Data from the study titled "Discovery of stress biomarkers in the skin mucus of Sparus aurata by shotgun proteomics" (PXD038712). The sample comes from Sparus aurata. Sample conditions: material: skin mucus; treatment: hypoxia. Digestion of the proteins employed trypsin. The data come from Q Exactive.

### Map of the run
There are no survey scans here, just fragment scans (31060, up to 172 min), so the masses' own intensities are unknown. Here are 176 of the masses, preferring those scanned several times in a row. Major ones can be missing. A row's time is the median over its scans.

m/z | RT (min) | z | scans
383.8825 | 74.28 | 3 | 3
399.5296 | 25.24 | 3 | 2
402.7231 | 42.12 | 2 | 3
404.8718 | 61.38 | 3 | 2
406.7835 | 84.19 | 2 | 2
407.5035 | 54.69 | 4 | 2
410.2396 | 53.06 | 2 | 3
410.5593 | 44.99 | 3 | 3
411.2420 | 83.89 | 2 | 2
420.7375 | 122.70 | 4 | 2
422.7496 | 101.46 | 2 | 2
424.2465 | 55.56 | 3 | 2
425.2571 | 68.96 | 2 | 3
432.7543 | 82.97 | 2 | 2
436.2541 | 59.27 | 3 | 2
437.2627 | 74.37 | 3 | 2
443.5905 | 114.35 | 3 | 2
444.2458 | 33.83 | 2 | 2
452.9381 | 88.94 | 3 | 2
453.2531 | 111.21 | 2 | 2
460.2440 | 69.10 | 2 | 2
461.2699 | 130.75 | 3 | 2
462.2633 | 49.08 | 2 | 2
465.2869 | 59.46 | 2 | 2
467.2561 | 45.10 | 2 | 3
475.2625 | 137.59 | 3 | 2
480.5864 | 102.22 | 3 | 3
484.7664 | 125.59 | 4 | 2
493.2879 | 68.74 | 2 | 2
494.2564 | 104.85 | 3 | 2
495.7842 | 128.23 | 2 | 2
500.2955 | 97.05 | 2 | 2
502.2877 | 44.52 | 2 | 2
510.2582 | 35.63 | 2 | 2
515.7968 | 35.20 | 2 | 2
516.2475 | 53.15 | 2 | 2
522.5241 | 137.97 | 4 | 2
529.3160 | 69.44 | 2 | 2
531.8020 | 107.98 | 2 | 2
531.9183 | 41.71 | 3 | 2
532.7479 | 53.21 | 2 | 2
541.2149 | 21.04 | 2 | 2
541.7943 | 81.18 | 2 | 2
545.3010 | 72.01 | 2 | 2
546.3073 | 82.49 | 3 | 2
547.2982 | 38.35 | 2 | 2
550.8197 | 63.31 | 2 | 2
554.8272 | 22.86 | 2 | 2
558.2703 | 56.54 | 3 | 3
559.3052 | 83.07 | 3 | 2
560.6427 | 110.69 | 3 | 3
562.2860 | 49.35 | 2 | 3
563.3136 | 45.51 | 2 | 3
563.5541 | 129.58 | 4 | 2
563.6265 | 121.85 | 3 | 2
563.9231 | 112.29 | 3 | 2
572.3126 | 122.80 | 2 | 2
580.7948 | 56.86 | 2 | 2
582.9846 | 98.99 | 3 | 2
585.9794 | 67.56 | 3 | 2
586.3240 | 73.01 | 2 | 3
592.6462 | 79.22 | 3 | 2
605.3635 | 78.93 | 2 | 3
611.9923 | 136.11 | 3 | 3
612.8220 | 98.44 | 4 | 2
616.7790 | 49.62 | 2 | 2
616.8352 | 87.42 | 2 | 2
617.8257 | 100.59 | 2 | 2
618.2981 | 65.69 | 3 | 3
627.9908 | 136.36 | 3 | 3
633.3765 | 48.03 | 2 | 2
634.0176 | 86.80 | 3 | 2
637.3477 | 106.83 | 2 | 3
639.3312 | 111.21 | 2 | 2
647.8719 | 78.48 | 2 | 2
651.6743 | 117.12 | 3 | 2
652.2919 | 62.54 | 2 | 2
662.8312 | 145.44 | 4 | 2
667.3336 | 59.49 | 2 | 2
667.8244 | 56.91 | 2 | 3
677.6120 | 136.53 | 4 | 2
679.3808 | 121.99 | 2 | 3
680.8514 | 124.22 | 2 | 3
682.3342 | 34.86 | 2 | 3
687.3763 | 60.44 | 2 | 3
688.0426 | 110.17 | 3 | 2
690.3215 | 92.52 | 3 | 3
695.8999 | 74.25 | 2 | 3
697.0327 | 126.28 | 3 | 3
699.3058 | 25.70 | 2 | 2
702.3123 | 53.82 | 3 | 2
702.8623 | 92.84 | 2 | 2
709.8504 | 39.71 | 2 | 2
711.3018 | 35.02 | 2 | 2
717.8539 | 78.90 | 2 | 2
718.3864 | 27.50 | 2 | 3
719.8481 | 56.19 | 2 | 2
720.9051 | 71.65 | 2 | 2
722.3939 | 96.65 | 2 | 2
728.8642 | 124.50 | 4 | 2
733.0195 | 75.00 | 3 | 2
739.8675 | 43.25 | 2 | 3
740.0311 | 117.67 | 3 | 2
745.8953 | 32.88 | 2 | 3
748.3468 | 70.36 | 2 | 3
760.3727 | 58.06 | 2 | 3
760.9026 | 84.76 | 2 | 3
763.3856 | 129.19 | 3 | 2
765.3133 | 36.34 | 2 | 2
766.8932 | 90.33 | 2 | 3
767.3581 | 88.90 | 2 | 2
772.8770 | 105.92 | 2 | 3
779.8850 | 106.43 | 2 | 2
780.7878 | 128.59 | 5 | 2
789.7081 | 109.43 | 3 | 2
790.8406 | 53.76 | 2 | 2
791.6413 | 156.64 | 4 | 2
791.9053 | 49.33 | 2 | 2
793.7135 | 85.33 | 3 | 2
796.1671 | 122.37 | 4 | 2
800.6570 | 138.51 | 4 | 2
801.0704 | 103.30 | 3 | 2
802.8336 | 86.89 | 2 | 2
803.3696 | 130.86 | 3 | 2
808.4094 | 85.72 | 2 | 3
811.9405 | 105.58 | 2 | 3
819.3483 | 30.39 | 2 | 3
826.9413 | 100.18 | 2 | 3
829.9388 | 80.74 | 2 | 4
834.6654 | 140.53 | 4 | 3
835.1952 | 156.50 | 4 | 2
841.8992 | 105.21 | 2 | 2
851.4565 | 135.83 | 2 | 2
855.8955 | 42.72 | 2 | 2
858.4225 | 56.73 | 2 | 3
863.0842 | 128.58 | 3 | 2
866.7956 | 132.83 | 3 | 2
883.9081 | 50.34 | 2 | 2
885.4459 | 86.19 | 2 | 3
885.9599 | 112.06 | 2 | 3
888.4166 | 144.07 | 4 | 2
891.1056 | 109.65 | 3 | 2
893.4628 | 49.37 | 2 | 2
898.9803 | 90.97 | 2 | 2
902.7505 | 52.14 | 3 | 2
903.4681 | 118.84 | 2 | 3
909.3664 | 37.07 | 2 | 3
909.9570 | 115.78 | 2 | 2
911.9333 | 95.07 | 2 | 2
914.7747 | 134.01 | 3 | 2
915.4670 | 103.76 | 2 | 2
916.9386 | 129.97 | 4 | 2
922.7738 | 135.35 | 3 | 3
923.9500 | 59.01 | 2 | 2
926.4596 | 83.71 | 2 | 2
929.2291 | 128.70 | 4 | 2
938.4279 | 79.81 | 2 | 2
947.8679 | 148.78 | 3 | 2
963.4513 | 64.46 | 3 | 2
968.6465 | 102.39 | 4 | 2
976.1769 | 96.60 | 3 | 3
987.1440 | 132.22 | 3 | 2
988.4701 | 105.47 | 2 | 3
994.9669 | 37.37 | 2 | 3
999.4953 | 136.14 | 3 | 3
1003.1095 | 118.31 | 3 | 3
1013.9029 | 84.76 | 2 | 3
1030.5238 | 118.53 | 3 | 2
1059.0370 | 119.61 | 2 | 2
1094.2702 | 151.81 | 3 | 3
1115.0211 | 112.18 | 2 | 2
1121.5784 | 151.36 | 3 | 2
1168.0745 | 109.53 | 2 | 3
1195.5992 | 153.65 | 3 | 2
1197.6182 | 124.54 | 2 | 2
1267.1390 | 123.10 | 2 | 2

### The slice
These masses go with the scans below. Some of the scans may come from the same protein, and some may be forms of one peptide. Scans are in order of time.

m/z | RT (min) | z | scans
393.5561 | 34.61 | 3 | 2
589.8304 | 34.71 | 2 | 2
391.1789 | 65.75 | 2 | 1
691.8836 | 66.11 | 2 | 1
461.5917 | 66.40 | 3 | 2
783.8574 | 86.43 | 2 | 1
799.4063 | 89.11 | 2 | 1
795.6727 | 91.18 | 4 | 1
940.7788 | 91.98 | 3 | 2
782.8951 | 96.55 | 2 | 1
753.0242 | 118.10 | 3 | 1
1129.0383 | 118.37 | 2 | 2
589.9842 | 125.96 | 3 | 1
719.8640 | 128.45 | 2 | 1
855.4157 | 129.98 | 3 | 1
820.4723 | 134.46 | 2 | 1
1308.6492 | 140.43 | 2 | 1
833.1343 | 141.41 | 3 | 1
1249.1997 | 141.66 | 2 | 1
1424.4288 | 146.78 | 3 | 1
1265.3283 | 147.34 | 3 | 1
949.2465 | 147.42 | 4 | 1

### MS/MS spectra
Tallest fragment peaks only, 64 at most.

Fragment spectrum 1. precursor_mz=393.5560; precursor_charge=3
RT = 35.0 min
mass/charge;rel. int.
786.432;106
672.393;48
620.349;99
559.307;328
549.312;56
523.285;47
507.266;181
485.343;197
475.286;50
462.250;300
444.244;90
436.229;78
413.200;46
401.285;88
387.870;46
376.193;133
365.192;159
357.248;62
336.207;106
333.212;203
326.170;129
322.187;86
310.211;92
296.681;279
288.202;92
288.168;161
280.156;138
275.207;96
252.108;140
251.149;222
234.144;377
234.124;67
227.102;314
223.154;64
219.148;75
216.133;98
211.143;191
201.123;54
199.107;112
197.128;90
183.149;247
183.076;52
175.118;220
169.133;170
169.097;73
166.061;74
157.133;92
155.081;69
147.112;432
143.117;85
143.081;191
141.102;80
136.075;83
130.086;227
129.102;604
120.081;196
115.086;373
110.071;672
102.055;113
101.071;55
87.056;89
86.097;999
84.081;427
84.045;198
Best candidate: AALHNLPEVSK (confident)
Source protein: Glycine N-methyltransferase (GNMT, A0A671WPK4)
Annotation: 84.045 imm E-H2O, 84.081 imm K-NH3, 86.097 imm L/I, 87.056 imm N, 102.055 imm E, 110.071 imm H, 115.086 a2, 129.102 y1-H2O, 130.086 y1-NH3, 143.081 b2, 147.112 y1, 183.149 int(LP-CO), 199.107 int(PE-CO), 211.143 int(LP), 216.133 y2-H2O, 223.154 int(LH-CO), 227.102 int(PE), 234.144 y2, 251.149 int(LH), 252.108 int(HN), 280.156 y5++, 322.187 int(ALH), 326.170 int(PEV), 333.212 y3, 365.192 int(LHN), 413.200 int(PEVS), 436.229 int(ALHN), 444.244 y4-H2O, 462.250 y4, 507.266 b5, 559.307 y5, 620.349 b6, 672.393 y6, 786.432 y7

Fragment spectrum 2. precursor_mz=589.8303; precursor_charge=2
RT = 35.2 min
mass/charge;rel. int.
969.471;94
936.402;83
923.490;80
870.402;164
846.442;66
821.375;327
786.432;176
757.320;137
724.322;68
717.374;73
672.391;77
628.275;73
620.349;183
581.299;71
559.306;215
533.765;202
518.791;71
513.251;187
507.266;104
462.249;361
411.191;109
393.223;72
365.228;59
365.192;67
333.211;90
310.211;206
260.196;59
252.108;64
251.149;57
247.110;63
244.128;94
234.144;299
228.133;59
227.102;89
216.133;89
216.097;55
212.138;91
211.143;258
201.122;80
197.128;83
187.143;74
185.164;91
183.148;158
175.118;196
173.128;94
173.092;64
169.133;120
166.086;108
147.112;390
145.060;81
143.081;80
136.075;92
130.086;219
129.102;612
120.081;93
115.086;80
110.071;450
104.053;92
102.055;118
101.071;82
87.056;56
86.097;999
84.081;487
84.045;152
The same neutral mass as scan 1, in a different charge state and at about the same time. Recurring here: scan 1's b6, y1, y2, y3, y4, y5, y6 and y7.
Best candidate: AALHNLPEVSK (confident)
Source protein: Glycine N-methyltransferase (GNMT, A0A671WPK4)
Annotation: 84.045 imm E-H2O, 84.081 imm K-NH3, 86.097 imm L/I, 87.056 imm N, 102.055 imm E, 110.071 imm H, 115.086 a2, 129.102 y1-H2O, 130.086 y1-NH3, 143.081 b2, 147.112 y1, 183.148 int(LP-CO), 211.143 int(LP), 216.133 y2-H2O, 227.102 int(PE), 228.133 int(NL), 234.144 y2, 251.149 int(LH), 252.108 int(HN), 333.211 y3, 365.192 int(LHN), 365.228 a4, 393.223 b4, 462.249 y4, 507.266 b5, 518.791 y9++, 559.306 y5, 620.349 b6, 672.391 y6, 786.432 y7, 846.442 b8, 923.490 y8
Further peaks fit a co-eluting peptide: SGVDPAEEYGR, charge 2, m/z 590.27; its peaks: 145.060 b2, 175.118 y1, 244.128 b3, 724.322 y6, 821.375 y7, 936.402 y8

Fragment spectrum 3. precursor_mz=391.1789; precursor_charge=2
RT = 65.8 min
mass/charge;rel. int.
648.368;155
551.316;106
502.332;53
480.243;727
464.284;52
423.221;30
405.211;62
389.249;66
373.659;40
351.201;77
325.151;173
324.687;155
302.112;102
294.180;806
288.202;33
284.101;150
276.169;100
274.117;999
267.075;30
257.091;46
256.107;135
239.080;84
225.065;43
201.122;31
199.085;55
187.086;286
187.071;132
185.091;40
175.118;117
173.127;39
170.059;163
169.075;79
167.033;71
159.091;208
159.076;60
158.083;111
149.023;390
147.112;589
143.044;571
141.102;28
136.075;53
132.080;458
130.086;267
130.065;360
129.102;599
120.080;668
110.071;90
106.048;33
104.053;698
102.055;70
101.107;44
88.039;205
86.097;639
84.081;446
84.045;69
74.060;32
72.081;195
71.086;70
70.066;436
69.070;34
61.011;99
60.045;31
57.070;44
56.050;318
Best candidate: no confident match

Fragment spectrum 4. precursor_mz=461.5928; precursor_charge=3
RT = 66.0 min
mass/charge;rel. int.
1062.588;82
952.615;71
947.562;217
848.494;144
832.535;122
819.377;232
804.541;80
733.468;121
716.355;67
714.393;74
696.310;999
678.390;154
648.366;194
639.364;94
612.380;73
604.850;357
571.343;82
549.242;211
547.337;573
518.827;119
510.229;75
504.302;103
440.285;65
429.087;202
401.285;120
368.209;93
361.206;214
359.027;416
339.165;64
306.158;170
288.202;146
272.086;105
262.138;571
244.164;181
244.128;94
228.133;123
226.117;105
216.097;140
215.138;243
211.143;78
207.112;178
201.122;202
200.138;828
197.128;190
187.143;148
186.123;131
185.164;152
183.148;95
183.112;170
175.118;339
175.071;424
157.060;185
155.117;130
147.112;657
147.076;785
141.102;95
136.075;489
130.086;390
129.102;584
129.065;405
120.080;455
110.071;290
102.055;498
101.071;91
Best candidate: SSDGPVRLPIVDK (confident)
Source protein: G1 to S phase transition 1 (GSPT1, A0A671V147)
Annotation: 129.102 y1-H2O, 130.086 y1-NH3, 147.076 a2, 147.112 y1, 157.060 b2-H2O, 175.071 b2, 244.128 y2-H2O, 262.138 y2, 272.086 b3-H2O, 361.206 y3, 518.827 y9++, 547.337 y10++, 571.343 y5, 604.850 y11++, 639.364 y12-H2O++, 648.366 y12++

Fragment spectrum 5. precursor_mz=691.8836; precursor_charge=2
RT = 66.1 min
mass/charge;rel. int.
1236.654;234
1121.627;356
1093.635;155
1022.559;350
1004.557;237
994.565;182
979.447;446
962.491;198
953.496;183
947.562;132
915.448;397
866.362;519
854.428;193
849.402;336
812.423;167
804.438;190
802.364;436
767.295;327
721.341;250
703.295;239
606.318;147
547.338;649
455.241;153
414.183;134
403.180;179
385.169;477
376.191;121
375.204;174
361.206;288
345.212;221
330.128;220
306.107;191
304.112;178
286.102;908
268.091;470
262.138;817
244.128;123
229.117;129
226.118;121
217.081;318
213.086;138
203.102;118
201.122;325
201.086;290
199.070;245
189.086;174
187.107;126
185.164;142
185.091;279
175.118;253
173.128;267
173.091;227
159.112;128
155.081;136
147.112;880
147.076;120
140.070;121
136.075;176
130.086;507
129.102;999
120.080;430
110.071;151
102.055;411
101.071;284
Same neutral mass as scan 4, in a different charge state and at about the same time. Shared peaks include scan 4's y1, y2, y3 and y10++.
Best candidate: SSDGPVRLPIVDK (confident)
Source protein: G1 to S phase transition 1 (GSPT1, A0A671V147)
Annotation: 129.102 y1-H2O, 130.086 y1-NH3, 147.076 a2, 147.112 y1, 244.128 y2-H2O, 262.138 y2, 361.206 y3, 455.241 b9++, 547.338 y10++, 812.423 b8, 994.565 a10, 1004.557 b10-H2O, 1022.559 b10, 1093.635 a11, 1121.627 b11, 1236.654 b12
Further peaks fit a co-eluting peptide: DTSVIVEM(ox)DNSR, charge 2, m/z 691.32; its peaks: 175.118 y1, 217.081 b2, 304.112 b3, 376.191 y3, 403.180 b4, 767.295 y6, 866.362 y7, 979.447 y8

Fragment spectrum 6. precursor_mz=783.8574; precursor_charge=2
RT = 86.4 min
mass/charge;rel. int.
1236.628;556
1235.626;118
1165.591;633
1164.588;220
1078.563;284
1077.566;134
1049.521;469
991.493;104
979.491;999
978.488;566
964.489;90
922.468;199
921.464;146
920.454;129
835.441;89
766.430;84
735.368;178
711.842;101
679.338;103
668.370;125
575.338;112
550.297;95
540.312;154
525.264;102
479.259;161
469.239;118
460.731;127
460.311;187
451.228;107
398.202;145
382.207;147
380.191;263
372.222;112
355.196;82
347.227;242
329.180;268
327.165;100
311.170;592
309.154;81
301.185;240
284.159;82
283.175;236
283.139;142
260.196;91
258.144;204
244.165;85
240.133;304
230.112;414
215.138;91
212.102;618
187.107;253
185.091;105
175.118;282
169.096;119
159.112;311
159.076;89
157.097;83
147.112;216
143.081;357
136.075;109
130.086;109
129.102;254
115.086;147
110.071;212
Best candidate: VGMDDPSSVEFVER (probable)
Source protein: Sorting nexin-2 (SNX1, A0A671UAB7)
Annotation: 129.102 a2, 157.097 b2, 175.118 y1, 525.264 y9++, 550.297 y4, 679.338 y5, 1049.521 y9
Further peaks fit a co-eluting peptide: AASVASVGSVC(cam)DLSLK, charge 2, m/z 782.41; its peaks: 143.081 b2, 147.112 y1, 230.112 b3, 260.196 y2, 329.180 b4, 347.227 y3, 460.311 y4, 575.338 y5, 735.368 y6, 921.464 y8, 978.488 y9, 1164.588 y11, 1235.626 y12

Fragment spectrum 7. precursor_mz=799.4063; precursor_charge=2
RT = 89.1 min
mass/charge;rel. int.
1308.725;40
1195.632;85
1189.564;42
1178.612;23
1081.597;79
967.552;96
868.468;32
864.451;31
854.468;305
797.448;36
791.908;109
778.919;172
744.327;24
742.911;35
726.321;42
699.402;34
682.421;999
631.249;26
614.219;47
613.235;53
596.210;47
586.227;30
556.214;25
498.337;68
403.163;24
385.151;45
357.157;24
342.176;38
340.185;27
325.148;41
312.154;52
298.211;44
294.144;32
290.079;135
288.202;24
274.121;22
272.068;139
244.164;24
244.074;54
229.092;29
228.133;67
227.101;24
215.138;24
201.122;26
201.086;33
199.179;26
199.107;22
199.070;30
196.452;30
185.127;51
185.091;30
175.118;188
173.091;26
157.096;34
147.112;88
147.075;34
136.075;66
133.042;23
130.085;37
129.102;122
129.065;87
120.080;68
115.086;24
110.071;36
Best candidate: GAGGGGRGAGGVGRGAGGGGR (unlikely) / QVC(cam)EQLIQSHLSR (unlikely)
Another sequence also explains some of the peaks.
Annotation under the best match: 129.065 b2, 175.118 y1, 357.157 b6

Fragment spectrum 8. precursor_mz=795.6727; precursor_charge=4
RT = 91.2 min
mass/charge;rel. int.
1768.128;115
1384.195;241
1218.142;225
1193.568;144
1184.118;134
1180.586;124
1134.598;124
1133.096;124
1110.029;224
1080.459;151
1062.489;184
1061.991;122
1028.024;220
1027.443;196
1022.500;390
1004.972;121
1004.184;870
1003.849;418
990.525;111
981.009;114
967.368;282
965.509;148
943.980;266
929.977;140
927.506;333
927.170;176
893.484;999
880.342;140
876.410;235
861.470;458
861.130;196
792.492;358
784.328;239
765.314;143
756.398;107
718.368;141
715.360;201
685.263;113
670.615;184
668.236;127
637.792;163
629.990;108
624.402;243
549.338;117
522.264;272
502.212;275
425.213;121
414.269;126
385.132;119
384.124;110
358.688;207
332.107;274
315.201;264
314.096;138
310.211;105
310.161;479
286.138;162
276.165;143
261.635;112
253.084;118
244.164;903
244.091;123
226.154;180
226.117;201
Best candidate: AVDDTPPLPTEREESRAETPPVPAPIVAPK (probable)
Source protein: Tight junction protein 2a (zona occludens 2) (TJP2, A0A671XIC6)
Annotation: 226.154 y2-H2O, 244.164 y2, 286.138 b3, 310.211 int(PIV), 314.096 int(DDT-H2O), 315.201 y3, 332.107 int(DDT), 414.269 y4, 502.212 b5, 549.338 int(PAPIVA), 624.402 y6, 792.492 y8, 861.130 y24+++, 861.470 y24+++ isotope, 893.484 y25+++, 927.170 y26+++, 927.506 y26+++ isotope, 965.509 y27+++, 1003.849 y28+++, 1004.184 y28+++ isotope

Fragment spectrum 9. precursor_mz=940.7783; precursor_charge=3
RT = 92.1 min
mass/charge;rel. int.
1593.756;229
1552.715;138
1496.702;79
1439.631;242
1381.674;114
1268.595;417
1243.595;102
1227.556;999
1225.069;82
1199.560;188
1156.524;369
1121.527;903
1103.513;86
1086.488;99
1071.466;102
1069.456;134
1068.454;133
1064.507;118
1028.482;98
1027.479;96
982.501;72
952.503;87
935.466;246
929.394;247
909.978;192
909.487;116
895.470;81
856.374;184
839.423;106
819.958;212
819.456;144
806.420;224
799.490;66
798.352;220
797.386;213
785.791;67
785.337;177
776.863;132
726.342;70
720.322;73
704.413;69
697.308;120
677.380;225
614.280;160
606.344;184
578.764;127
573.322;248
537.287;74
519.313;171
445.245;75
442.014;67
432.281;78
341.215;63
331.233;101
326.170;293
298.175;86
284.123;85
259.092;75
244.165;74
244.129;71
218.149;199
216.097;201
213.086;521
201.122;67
Best candidate: GVSQPDRASEEAPDLFGEEEASSTLAK (confident)
Source protein: Sorting nexin-2 (SNX1, A0A671UAB7)
Annotation: 201.122 y2-NH3, 213.086 int(PD), 216.097 int(SQ), 218.149 y2, 244.129 b3, 259.092 int(EE), 284.123 int(APD), 326.170 int(PDL), 331.233 y3, 432.281 y4, 519.313 y5, 578.764 b11++, 606.344 y6, 614.280 b12++, 677.380 y7, 720.322 b14++, 776.863 b15++, 797.386 y15++, 806.420 y8, 935.466 y9, 1027.479 b10, 1028.482 b10 isotope, 1064.507 y10, 1103.513 y11-H2O, 1121.527 y11, 1156.524 b11, 1199.560 a12, 1225.069 y23++, 1227.556 b12, 1268.595 y12, 1381.674 y13, 1439.631 b14, 1496.702 y14, 1552.715 b15, 1593.756 y15

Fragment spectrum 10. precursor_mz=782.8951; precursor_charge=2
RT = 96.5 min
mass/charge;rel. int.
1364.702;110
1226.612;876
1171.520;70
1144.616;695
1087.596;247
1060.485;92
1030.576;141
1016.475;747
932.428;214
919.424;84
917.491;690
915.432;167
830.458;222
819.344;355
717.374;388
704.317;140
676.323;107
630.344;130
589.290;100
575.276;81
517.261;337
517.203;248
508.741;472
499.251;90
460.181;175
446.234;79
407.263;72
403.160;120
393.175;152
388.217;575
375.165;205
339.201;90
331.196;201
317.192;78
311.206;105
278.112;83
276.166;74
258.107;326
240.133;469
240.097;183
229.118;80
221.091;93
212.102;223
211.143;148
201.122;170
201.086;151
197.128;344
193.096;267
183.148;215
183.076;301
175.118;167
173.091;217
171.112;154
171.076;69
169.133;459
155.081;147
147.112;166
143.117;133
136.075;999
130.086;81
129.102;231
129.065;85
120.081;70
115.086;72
Best candidate: EAGYGGLSLSIEGPSK (confident)
Source protein: Filamin A (flna, A0A671TL89)
Annotation: 129.065 int(AG), 129.102 y1-H2O, 130.086 y1-NH3, 136.075 imm Y, 143.117 int(GL-CO), 147.112 y1, 155.081 int(GP), 171.112 int(GL), 173.091 a2, 183.076 b2-H2O, 193.096 int(GY-CO), 201.086 b2, 201.122 int(LS), 221.091 int(GY), 240.097 b3-H2O, 258.107 b3, 278.112 int(GYG), 331.196 y3, 388.217 y4, 403.160 b4-H2O, 460.181 b5-H2O, 499.251 y5-H2O, 517.203 b6-H2O, 517.261 y5, 630.344 y6, 717.374 y7, 830.458 y8, 917.491 y9, 1030.576 y10, 1087.596 y11, 1144.616 y12, 1364.702 y14

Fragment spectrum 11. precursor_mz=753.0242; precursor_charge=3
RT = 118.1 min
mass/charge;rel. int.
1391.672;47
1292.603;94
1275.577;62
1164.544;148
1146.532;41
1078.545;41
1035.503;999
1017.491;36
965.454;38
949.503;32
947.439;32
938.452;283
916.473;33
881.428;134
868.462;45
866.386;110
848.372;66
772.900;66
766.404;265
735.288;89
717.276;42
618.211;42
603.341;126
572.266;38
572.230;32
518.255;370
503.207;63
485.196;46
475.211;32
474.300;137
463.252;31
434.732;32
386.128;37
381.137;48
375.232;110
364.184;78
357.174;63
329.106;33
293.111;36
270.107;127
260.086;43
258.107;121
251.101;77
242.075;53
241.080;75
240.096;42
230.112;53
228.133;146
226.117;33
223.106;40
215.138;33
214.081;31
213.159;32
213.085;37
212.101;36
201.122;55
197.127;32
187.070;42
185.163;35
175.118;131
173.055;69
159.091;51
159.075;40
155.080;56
Best candidate: DGSSGVSYIVQEPGDYEVSIR (confident)
Source protein: Filamin A (flna, A0A671TL89)
Annotation: 155.080 int(PG), 173.055 b2, 175.118 y1, 185.163 int(IV-CO), 201.122 int(SI), 213.159 int(IV), 223.106 int(SY-CO), 228.133 int(VQ), 230.112 int(QE-CO), 240.096 int(QE-H2O), 242.075 b3-H2O, 251.101 int(SY), 258.107 int(QE), 260.086 b3, 270.107 int(PGD), 293.111 int(YE), 329.106 b4-H2O, 357.174 int(VQE), 364.184 int(SYI), 375.232 y3, 386.128 b5-H2O, 463.252 int(VSYI), 474.300 y4, 475.211 a6, 485.196 b6-H2O, 503.207 b6, 518.255 y9++, 572.230 b7-H2O, 603.341 y5, 735.288 b8-H2O, 766.404 y6, 848.372 b9-H2O, 866.386 b9, 881.428 y7, 938.452 y8, 947.439 b10-H2O, 965.454 b10, 1017.491 y9-H2O, 1035.503 y9, 1146.532 y10-H2O, 1164.544 y10, 1275.577 y11-NH3, 1292.603 y11, 1391.672 y12

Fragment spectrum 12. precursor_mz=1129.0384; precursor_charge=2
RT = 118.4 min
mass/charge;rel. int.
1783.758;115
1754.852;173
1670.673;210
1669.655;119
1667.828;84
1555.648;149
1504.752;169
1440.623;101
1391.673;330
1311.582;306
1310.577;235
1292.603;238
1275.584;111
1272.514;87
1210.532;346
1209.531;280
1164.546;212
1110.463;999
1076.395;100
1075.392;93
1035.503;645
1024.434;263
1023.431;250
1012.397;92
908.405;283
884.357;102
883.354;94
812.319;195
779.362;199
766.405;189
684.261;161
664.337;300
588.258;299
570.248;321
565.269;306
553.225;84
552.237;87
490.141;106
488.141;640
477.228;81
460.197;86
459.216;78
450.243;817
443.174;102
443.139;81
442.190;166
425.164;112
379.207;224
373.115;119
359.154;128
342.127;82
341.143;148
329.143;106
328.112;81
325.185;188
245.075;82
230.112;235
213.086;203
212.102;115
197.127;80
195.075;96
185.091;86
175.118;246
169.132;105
The same neutral mass as scan 11, at another charge and at about the same time. Recurring here: scan 11's y1, y6, y9, y10, y11 and y12.
Best candidate: DGSSGVSYIVQEPGDYEVSIR (confident)
Source protein: Filamin A (flna, A0A671TL89)
Annotation: 175.118 y1, 766.405 y6, 1035.503 y9, 1164.546 y10, 1275.584 y11-NH3, 1292.603 y11, 1391.673 y12, 1504.752 y13, 1667.828 y14, 1754.852 y15, 1783.758 b17
Further peaks fit a co-eluting peptide: QTETQPC(cam)DDPVQAELDDETVSDEDVDAGFR, charge 3, m/z 1127.81; its peaks: 230.112 b2, 359.154 b3, 379.207 y3, 450.243 y4, 565.269 y5, 588.258 b5, 664.337 y6, 779.362 y7, 908.405 y8, 1023.431 y9, 1075.392 b9, 1110.463 y10, 1209.531 y11, 1310.577 y12

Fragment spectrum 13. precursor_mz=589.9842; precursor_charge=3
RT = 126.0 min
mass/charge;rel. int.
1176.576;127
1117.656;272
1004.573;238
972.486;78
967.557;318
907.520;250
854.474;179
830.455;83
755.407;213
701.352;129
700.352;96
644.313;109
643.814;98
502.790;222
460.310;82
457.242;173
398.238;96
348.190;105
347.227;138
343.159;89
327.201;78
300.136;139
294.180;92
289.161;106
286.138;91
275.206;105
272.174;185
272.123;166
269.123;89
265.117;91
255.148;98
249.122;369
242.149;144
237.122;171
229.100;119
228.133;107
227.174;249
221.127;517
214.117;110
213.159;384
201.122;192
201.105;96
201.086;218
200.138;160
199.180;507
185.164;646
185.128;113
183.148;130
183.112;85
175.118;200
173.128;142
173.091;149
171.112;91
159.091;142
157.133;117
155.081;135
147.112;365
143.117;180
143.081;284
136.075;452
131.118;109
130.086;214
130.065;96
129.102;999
Best candidate: VTYTPMAPGNYLISIK (probable)
Source protein: Filamin A (flna, A0A671TL89)
Annotation: 129.102 y1-H2O, 130.086 y1-NH3, 136.075 imm Y, 147.112 y1, 173.128 a2, 183.112 b2-H2O, 201.122 b2, 347.227 y3, 460.310 y4, 502.790 y9++, 907.520 y8, 1004.573 y9

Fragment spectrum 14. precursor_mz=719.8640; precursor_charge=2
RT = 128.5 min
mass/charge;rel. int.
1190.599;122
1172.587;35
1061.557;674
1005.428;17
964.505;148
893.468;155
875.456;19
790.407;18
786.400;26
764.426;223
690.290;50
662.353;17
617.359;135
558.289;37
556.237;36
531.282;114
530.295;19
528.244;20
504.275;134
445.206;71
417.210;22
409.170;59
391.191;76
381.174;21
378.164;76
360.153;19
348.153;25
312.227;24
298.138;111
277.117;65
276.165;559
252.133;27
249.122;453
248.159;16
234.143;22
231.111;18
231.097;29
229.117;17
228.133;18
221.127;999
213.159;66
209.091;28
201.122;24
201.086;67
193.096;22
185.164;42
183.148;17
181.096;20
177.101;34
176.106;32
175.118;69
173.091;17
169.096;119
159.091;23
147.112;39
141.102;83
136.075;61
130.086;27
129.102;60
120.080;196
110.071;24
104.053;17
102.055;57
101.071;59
Best candidate: TFEPAEFIIDTR (confident)
Source protein: Filamin A (flna, A0A671TL89)
Annotation: 102.055 imm E, 120.080 imm F, 141.102 int(PA-CO), 169.096 int(PA), 173.091 int(AE-CO), 175.118 y1, 201.086 int(AE), 201.122 int(ID-CO), 221.127 a2, 229.117 int(ID), 231.111 b2-H2O, 249.122 b2, 276.165 y2, 277.117 int(FE), 298.138 int(EPA), 348.153 int(AEF), 360.153 b3-H2O, 378.164 b3, 391.191 y3, 445.206 int(FEPA), 504.275 y4, 528.244 b5-H2O, 531.282 y9++, 558.289 int(PAEFI), 617.359 y5, 764.426 y6, 875.456 y7-H2O, 893.468 y7, 964.505 y8, 1061.557 y9, 1172.587 y10-H2O, 1190.599 y10

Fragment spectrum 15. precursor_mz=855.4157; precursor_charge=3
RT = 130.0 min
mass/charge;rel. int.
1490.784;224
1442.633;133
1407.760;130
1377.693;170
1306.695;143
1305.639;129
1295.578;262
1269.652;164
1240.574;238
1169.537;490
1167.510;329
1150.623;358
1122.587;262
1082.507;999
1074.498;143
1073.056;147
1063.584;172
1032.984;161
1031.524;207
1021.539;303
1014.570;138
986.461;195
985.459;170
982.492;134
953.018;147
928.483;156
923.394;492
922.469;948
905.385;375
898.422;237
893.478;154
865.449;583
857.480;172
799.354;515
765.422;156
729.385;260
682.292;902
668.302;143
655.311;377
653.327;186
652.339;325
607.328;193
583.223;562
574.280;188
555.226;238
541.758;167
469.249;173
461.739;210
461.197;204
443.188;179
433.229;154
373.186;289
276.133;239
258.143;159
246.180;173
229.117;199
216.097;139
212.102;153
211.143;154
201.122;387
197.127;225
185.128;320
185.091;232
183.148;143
Best candidate: YN(-nh3)GQHVPGSPFQFTVGPLGEGGAHK (unlikely) / YNGQ(-nh3)HVPGSPFQFTVGPLGEGGAHK (unlikely)
The doubt is over which residue is modified.
Source protein: Filamin A (flna, A0A671TL89), if the peptide is right
Annotation under the best match: 258.143 int(TVG), 373.186 int(PFQ), 433.229 y9++, 461.739 y10++, 469.249 y5, 555.226 a5, 583.223 b5, 655.311 y7, 682.292 b6, 865.449 y9, 905.385 b9-H2O, 922.469 y10, 923.394 b9, 982.492 y20-H2O++, 1021.539 y11, 1122.587 y12, 1167.510 b11, 1269.652 y13, 1295.578 b12, 1442.633 b13

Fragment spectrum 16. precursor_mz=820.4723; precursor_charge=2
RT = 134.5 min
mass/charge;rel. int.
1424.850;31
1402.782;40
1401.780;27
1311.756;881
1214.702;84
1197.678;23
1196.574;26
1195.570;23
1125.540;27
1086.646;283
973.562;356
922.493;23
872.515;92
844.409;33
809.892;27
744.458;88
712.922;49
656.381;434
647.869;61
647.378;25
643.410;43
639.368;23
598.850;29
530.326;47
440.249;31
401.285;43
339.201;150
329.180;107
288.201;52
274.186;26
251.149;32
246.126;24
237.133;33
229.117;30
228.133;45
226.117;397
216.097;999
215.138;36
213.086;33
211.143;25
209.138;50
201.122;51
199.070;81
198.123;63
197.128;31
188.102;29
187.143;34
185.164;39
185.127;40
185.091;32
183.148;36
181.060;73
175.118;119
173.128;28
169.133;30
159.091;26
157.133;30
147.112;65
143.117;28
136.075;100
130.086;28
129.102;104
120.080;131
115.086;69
Best candidate: SQIPQITQTLEILR (confident)
Source protein: Prefoldin subunit 3 (VBP1, A0A671VWW1)
Annotation: 175.118 y1, 183.148 int(IP-CO), 187.143 int(IT-CO), 188.102 a2, 197.128 int(IT-H2O), 198.123 int(PQ-CO), 199.070 b2-NH3, 211.143 int(IP), 215.138 int(IT), 216.097 b2, 226.117 int(PQ), 288.201 y2, 329.180 b3, 339.201 int(QIP), 401.285 y3, 440.249 int(PQIT), 530.326 y4, 598.850 y10-H2O++, 643.410 y5, 647.378 y11-H2O++, 647.869 y11-NH3++, 656.381 y11++, 712.922 y12++, 744.458 y6, 872.515 y7, 973.562 y8, 1086.646 y9, 1197.678 y10-NH3, 1214.702 y10, 1311.756 y11, 1424.850 y12

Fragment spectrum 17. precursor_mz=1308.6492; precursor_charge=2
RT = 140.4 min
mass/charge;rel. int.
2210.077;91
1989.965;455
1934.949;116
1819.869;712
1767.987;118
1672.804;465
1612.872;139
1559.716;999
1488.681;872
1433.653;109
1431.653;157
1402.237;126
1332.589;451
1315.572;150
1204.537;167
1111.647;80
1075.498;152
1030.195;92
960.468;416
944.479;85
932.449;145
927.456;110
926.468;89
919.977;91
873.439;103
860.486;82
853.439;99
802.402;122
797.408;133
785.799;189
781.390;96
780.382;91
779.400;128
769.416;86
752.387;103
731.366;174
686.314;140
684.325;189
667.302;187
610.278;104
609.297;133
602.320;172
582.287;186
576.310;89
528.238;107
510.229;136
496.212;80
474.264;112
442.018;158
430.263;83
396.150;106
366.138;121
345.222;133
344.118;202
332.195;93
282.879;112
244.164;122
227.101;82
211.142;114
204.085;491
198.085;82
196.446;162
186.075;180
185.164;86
Best candidate: LAGGNDVGIFIAGVQEDSAAEQEGLR (confident)
Source protein: Tight junction protein 2a (zona occludens 2) (TJP2, A0A671XIC6)
Annotation: 332.195 int(FIA), 344.118 int(GGND), 345.222 y3, 474.264 y4, 510.229 b6-H2O, 528.238 b6, 602.320 y5, 609.297 b7-H2O, 610.278 b7-NH3, 667.302 b8-NH3, 684.325 b8, 731.366 y6, 769.416 a9, 779.400 b9-H2O, 780.382 b9-NH3, 797.408 b9, 802.402 y7, 873.439 y8, 926.468 b10-H2O, 927.456 b10-NH3, 944.479 b10, 960.468 y9, 1075.498 y10, 1204.537 y11, 1315.572 y12-NH3, 1332.589 y12, 1431.653 y13, 1488.681 y14, 1559.716 y15, 1672.804 y16, 1819.869 y17, 1989.965 y19

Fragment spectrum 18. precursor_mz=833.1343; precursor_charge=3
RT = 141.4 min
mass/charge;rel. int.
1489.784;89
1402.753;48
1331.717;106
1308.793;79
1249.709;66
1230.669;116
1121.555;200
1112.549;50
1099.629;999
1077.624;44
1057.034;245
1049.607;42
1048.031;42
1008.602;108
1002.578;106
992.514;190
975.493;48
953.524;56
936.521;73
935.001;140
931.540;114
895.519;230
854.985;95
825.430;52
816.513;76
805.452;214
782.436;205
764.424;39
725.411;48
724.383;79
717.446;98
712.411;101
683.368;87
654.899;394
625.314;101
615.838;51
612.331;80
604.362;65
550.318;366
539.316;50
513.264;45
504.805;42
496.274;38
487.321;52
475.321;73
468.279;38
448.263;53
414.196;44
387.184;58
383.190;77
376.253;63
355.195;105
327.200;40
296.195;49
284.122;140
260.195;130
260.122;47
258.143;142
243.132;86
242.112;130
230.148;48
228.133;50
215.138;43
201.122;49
Best candidate: LGPSTQVVLLSATMPADVLEVTKK (confident)
Source protein: RNA helicase (LOC115589498, A0A671XKQ0)
Annotation: 201.122 int(LS), 215.138 int(LE-CO), 228.133 int(QV), 230.148 int(TK), 242.112 int(GPS), 243.132 int(LE), 260.122 int(SAT), 284.122 int(PAD), 327.200 a4, 355.195 b4, 376.253 y3, 383.190 int(PADV), 414.196 int(PSTQ), 475.321 y4, 496.274 int(PADVL), 513.264 int(PSTQV), 550.318 y10++, 604.362 y5, 612.331 int(PSTQVV), 615.838 y11++, 625.314 int(PADVLE), 683.368 b7, 717.446 y6, 764.424 b8-H2O, 782.436 b8, 816.513 y7, 895.519 b9, 931.540 y8, 1002.578 y9, 1008.602 b10, 1077.624 b11-H2O, 1099.629 y10, 1230.669 y11, 1249.709 b13-H2O, 1331.717 y12, 1402.753 y13, 1489.784 y14

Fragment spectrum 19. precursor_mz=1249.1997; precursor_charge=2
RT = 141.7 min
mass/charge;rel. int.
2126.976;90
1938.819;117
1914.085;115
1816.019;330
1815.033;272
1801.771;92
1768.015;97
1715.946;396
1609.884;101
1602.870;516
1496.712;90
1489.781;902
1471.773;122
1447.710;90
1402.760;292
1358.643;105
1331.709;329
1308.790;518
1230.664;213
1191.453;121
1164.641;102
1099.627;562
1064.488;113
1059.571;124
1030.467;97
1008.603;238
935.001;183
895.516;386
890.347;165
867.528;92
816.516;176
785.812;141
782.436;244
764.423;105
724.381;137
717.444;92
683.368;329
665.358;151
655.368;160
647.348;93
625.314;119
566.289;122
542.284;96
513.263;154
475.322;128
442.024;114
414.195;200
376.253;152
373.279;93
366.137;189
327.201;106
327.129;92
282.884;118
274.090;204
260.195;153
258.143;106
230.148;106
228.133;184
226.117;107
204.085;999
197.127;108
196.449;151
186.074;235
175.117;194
Same neutral mass as scan 18, at another charge and at about the same time. Recurring here: that scan's y4, y6, y7, y10, y11, y12, y13 and y14.
Best candidate: LGPSTQVVLLSATMPADVLEVTKK (confident)
Source protein: RNA helicase (LOC115589498, A0A671XKQ0)
Annotation: 228.133 int(QV), 230.148 int(TK), 327.201 int(QVV), 376.253 y3, 414.195 int(PSTQ), 475.322 y4, 513.263 int(PSTQV), 566.289 b6-H2O, 625.314 int(PADVLE), 665.358 b7-H2O, 683.368 b7, 717.444 y6, 764.423 b8-H2O, 782.436 b8, 816.516 y7, 867.528 a9, 895.516 b9, 1008.603 b10, 1099.627 y10, 1230.664 y11, 1331.709 y12, 1402.760 y13, 1471.773 y14-H2O, 1489.781 y14, 1602.870 y15, 1715.946 y16, 1815.033 y17, 1914.085 y18

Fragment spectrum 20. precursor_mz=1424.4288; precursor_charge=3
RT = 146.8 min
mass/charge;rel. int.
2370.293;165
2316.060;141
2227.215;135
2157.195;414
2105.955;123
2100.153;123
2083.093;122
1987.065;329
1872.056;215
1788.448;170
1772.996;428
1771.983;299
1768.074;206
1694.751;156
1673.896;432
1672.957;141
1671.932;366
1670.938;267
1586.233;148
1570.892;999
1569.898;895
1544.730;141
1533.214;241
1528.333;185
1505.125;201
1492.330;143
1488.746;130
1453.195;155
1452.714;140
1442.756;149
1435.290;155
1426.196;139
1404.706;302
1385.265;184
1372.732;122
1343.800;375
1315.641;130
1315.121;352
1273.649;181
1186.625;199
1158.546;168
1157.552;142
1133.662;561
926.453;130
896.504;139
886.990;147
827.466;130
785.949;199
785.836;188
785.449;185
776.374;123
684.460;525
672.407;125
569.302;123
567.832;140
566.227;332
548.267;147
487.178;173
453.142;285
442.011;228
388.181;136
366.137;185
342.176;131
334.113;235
Best candidate: no peptide assigned

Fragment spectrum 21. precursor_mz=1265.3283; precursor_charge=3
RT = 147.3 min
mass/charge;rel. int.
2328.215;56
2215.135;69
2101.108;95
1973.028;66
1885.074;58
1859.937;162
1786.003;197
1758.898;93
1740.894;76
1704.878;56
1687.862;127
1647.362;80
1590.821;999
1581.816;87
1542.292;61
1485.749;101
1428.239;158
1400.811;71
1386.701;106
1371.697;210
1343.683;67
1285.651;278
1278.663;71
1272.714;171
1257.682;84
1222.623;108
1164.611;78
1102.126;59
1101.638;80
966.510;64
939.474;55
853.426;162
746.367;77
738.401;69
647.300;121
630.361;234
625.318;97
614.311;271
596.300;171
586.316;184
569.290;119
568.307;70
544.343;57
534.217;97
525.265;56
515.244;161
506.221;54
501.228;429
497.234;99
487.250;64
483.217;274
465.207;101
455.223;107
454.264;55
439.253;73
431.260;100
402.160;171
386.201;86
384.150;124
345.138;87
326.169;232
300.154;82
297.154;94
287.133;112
Best candidate: VGSAADIPLDIGELDLNQLTASLTTPSGREEPC(cam)LLK (confident)
Source protein: Filamin A (flna, A0A671TL89)
Annotation: 287.133 int(GSAA), 297.154 b4-H2O, 300.154 int(ADI), 326.169 int(DIP), 345.138 int(SAAD), 386.201 b5, 439.253 int(DIPL), 483.217 b6-H2O, 501.228 b6, 586.316 a7, 596.300 b7-H2O, 614.311 b7, 625.318 int(PLDIGE), 630.361 y5, 939.474 b10, 1164.611 y21++, 1278.663 y23++, 1285.651 y11, 1371.697 y25++, 1386.701 y12, 1428.239 y26++, 1485.749 y27++, 1542.292 y28++, 1581.816 y29-H2O++, 1590.821 y29++, 1647.362 y30++, 1687.862 y15, 1704.878 y31++, 1740.894 y16-H2O, 1758.898 y16, 1859.937 y17, 1973.028 y18, 2215.135 y20, 2328.215 y21
Further peaks fit a co-eluting peptide: DVDGFLVGGASLKPEFIEIINAKV, charge 2, m/z 1266.20; its peaks: 431.260 y4, 534.217 b5, 544.343 y5, 647.300 b6, 746.367 b7, 1272.714 y11, 1400.811 y12, 1786.003 y17, 1885.074 y18, 2101.108 b20

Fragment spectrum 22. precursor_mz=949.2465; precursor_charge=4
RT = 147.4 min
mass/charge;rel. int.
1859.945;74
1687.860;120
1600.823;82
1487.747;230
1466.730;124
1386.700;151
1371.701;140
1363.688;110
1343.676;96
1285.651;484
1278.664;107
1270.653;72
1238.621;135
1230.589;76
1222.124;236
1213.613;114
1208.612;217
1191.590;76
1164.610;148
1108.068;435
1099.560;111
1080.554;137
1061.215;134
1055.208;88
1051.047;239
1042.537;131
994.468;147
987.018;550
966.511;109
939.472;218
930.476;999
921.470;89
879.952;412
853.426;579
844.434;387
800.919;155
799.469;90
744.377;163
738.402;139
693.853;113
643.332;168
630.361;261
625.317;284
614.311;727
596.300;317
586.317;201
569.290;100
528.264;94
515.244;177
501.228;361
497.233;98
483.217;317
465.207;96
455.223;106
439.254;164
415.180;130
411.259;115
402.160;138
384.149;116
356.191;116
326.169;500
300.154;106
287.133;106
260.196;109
The same neutral mass as scan 21, in a different charge state and at about the same time. Recurring here: scan 21's y5, y11, y12, y15, y17, y21++, y23++ and y25++.
Best candidate: VGSAADIPLDIGELDLNQLTASLTTPSGREEPC(cam)LLK (confident)
Source protein: Filamin A (flna, A0A671TL89)
Annotation: 260.196 y2, 287.133 int(GSAA), 300.154 int(ADI), 326.169 int(DIP), 356.191 int(LNQ), 415.180 int(DIGE), 439.254 int(DIPL), 483.217 b6-H2O, 501.228 b6, 586.317 a7, 596.300 b7-H2O, 614.311 b7, 625.317 int(PLDIGE), 630.361 y5, 643.332 y11++, 693.853 y12++, 744.377 y13++, 800.919 y14++, 844.434 y15++, 879.952 y16++, 921.470 b10-H2O, 930.476 y17++, 939.472 b10, 987.018 y18++, 1042.537 y19-NH3++, 1051.047 y19++, 1099.560 y20-NH3++, 1108.068 y20++, 1164.610 y21++, 1213.613 y22-NH3++, 1222.124 y22++, 1238.621 b13, 1278.664 y23++, 1285.651 y11, 1371.701 y25++, 1386.700 y12, 1466.730 b15, 1487.747 y13, 1600.823 y14, 1687.860 y15, 1859.945 y17

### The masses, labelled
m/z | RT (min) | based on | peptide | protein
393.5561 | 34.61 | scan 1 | AALHNLPEVSK | GNMT
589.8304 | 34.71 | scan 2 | AALHNLPEVSK | GNMT
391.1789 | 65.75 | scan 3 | unlabelled | -
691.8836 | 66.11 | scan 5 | SSDGPVRLPIVDK | GSPT1
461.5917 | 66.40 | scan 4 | SSDGPVRLPIVDK | GSPT1
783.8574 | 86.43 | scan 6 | VGMDDPSSVEFVER | SNX1
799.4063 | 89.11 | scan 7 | GAGGGGRGAGGVGRGAGGGGR (only a guess) | -
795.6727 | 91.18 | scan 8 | AVDDTPPLPTEREESRAETPPVPAPIVAPK | TJP2
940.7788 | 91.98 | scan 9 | GVSQPDRASEEAPDLFGEEEASSTLAK | SNX1
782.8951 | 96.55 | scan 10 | EAGYGGLSLSIEGPSK | flna
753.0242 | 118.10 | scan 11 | DGSSGVSYIVQEPGDYEVSIR | flna
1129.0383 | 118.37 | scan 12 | DGSSGVSYIVQEPGDYEVSIR | flna
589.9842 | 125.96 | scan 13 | VTYTPMAPGNYLISIK | flna
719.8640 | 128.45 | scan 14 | TFEPAEFIIDTR | flna
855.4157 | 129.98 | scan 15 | YN(-nh3)GQHVPGSPFQFTVGPLGEGGAHK (only a guess) | flna, if the peptide is right
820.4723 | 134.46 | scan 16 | SQIPQITQTLEILR | VBP1
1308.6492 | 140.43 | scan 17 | LAGGNDVGIFIAGVQEDSAAEQEGLR | TJP2
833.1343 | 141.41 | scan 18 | LGPSTQVVLLSATMPADVLEVTKK | RNA helicase (A0A671XKQ0)
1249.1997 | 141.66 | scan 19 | LGPSTQVVLLSATMPADVLEVTKK | RNA helicase (A0A671XKQ0)
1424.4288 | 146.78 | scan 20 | unlabelled | -
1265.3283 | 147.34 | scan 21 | VGSAADIPLDIGELDLNQLTASLTTPSGREEPC(cam)LLK | flna
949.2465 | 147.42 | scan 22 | VGSAADIPLDIGELDLNQLTASLTTPSGREEPC(cam)LLK | flna

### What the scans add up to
- Scans 6 and 9: 2 peptides of Sorting nexin-2 (SNX1, A0A671UAB7). These scans cover residues 90-116 and 266-279 of its 564 residues.
- Scans 8 and 17: 2 peptides of Tight junction protein 2a (zona occludens 2) (TJP2, A0A671XIC6). These scans cover residues 583-612 and 650-675 of its 1307 residues.
- Scans 10, 11, 12, 13, 14, 21 and 22: 5 peptides of Filamin A (flna, A0A671TL89). These scans cover residues 1882-1917, 1979-2006, 2207-2227 and 2402-2417 of its 2561 residues. Scan 15 may belong here too.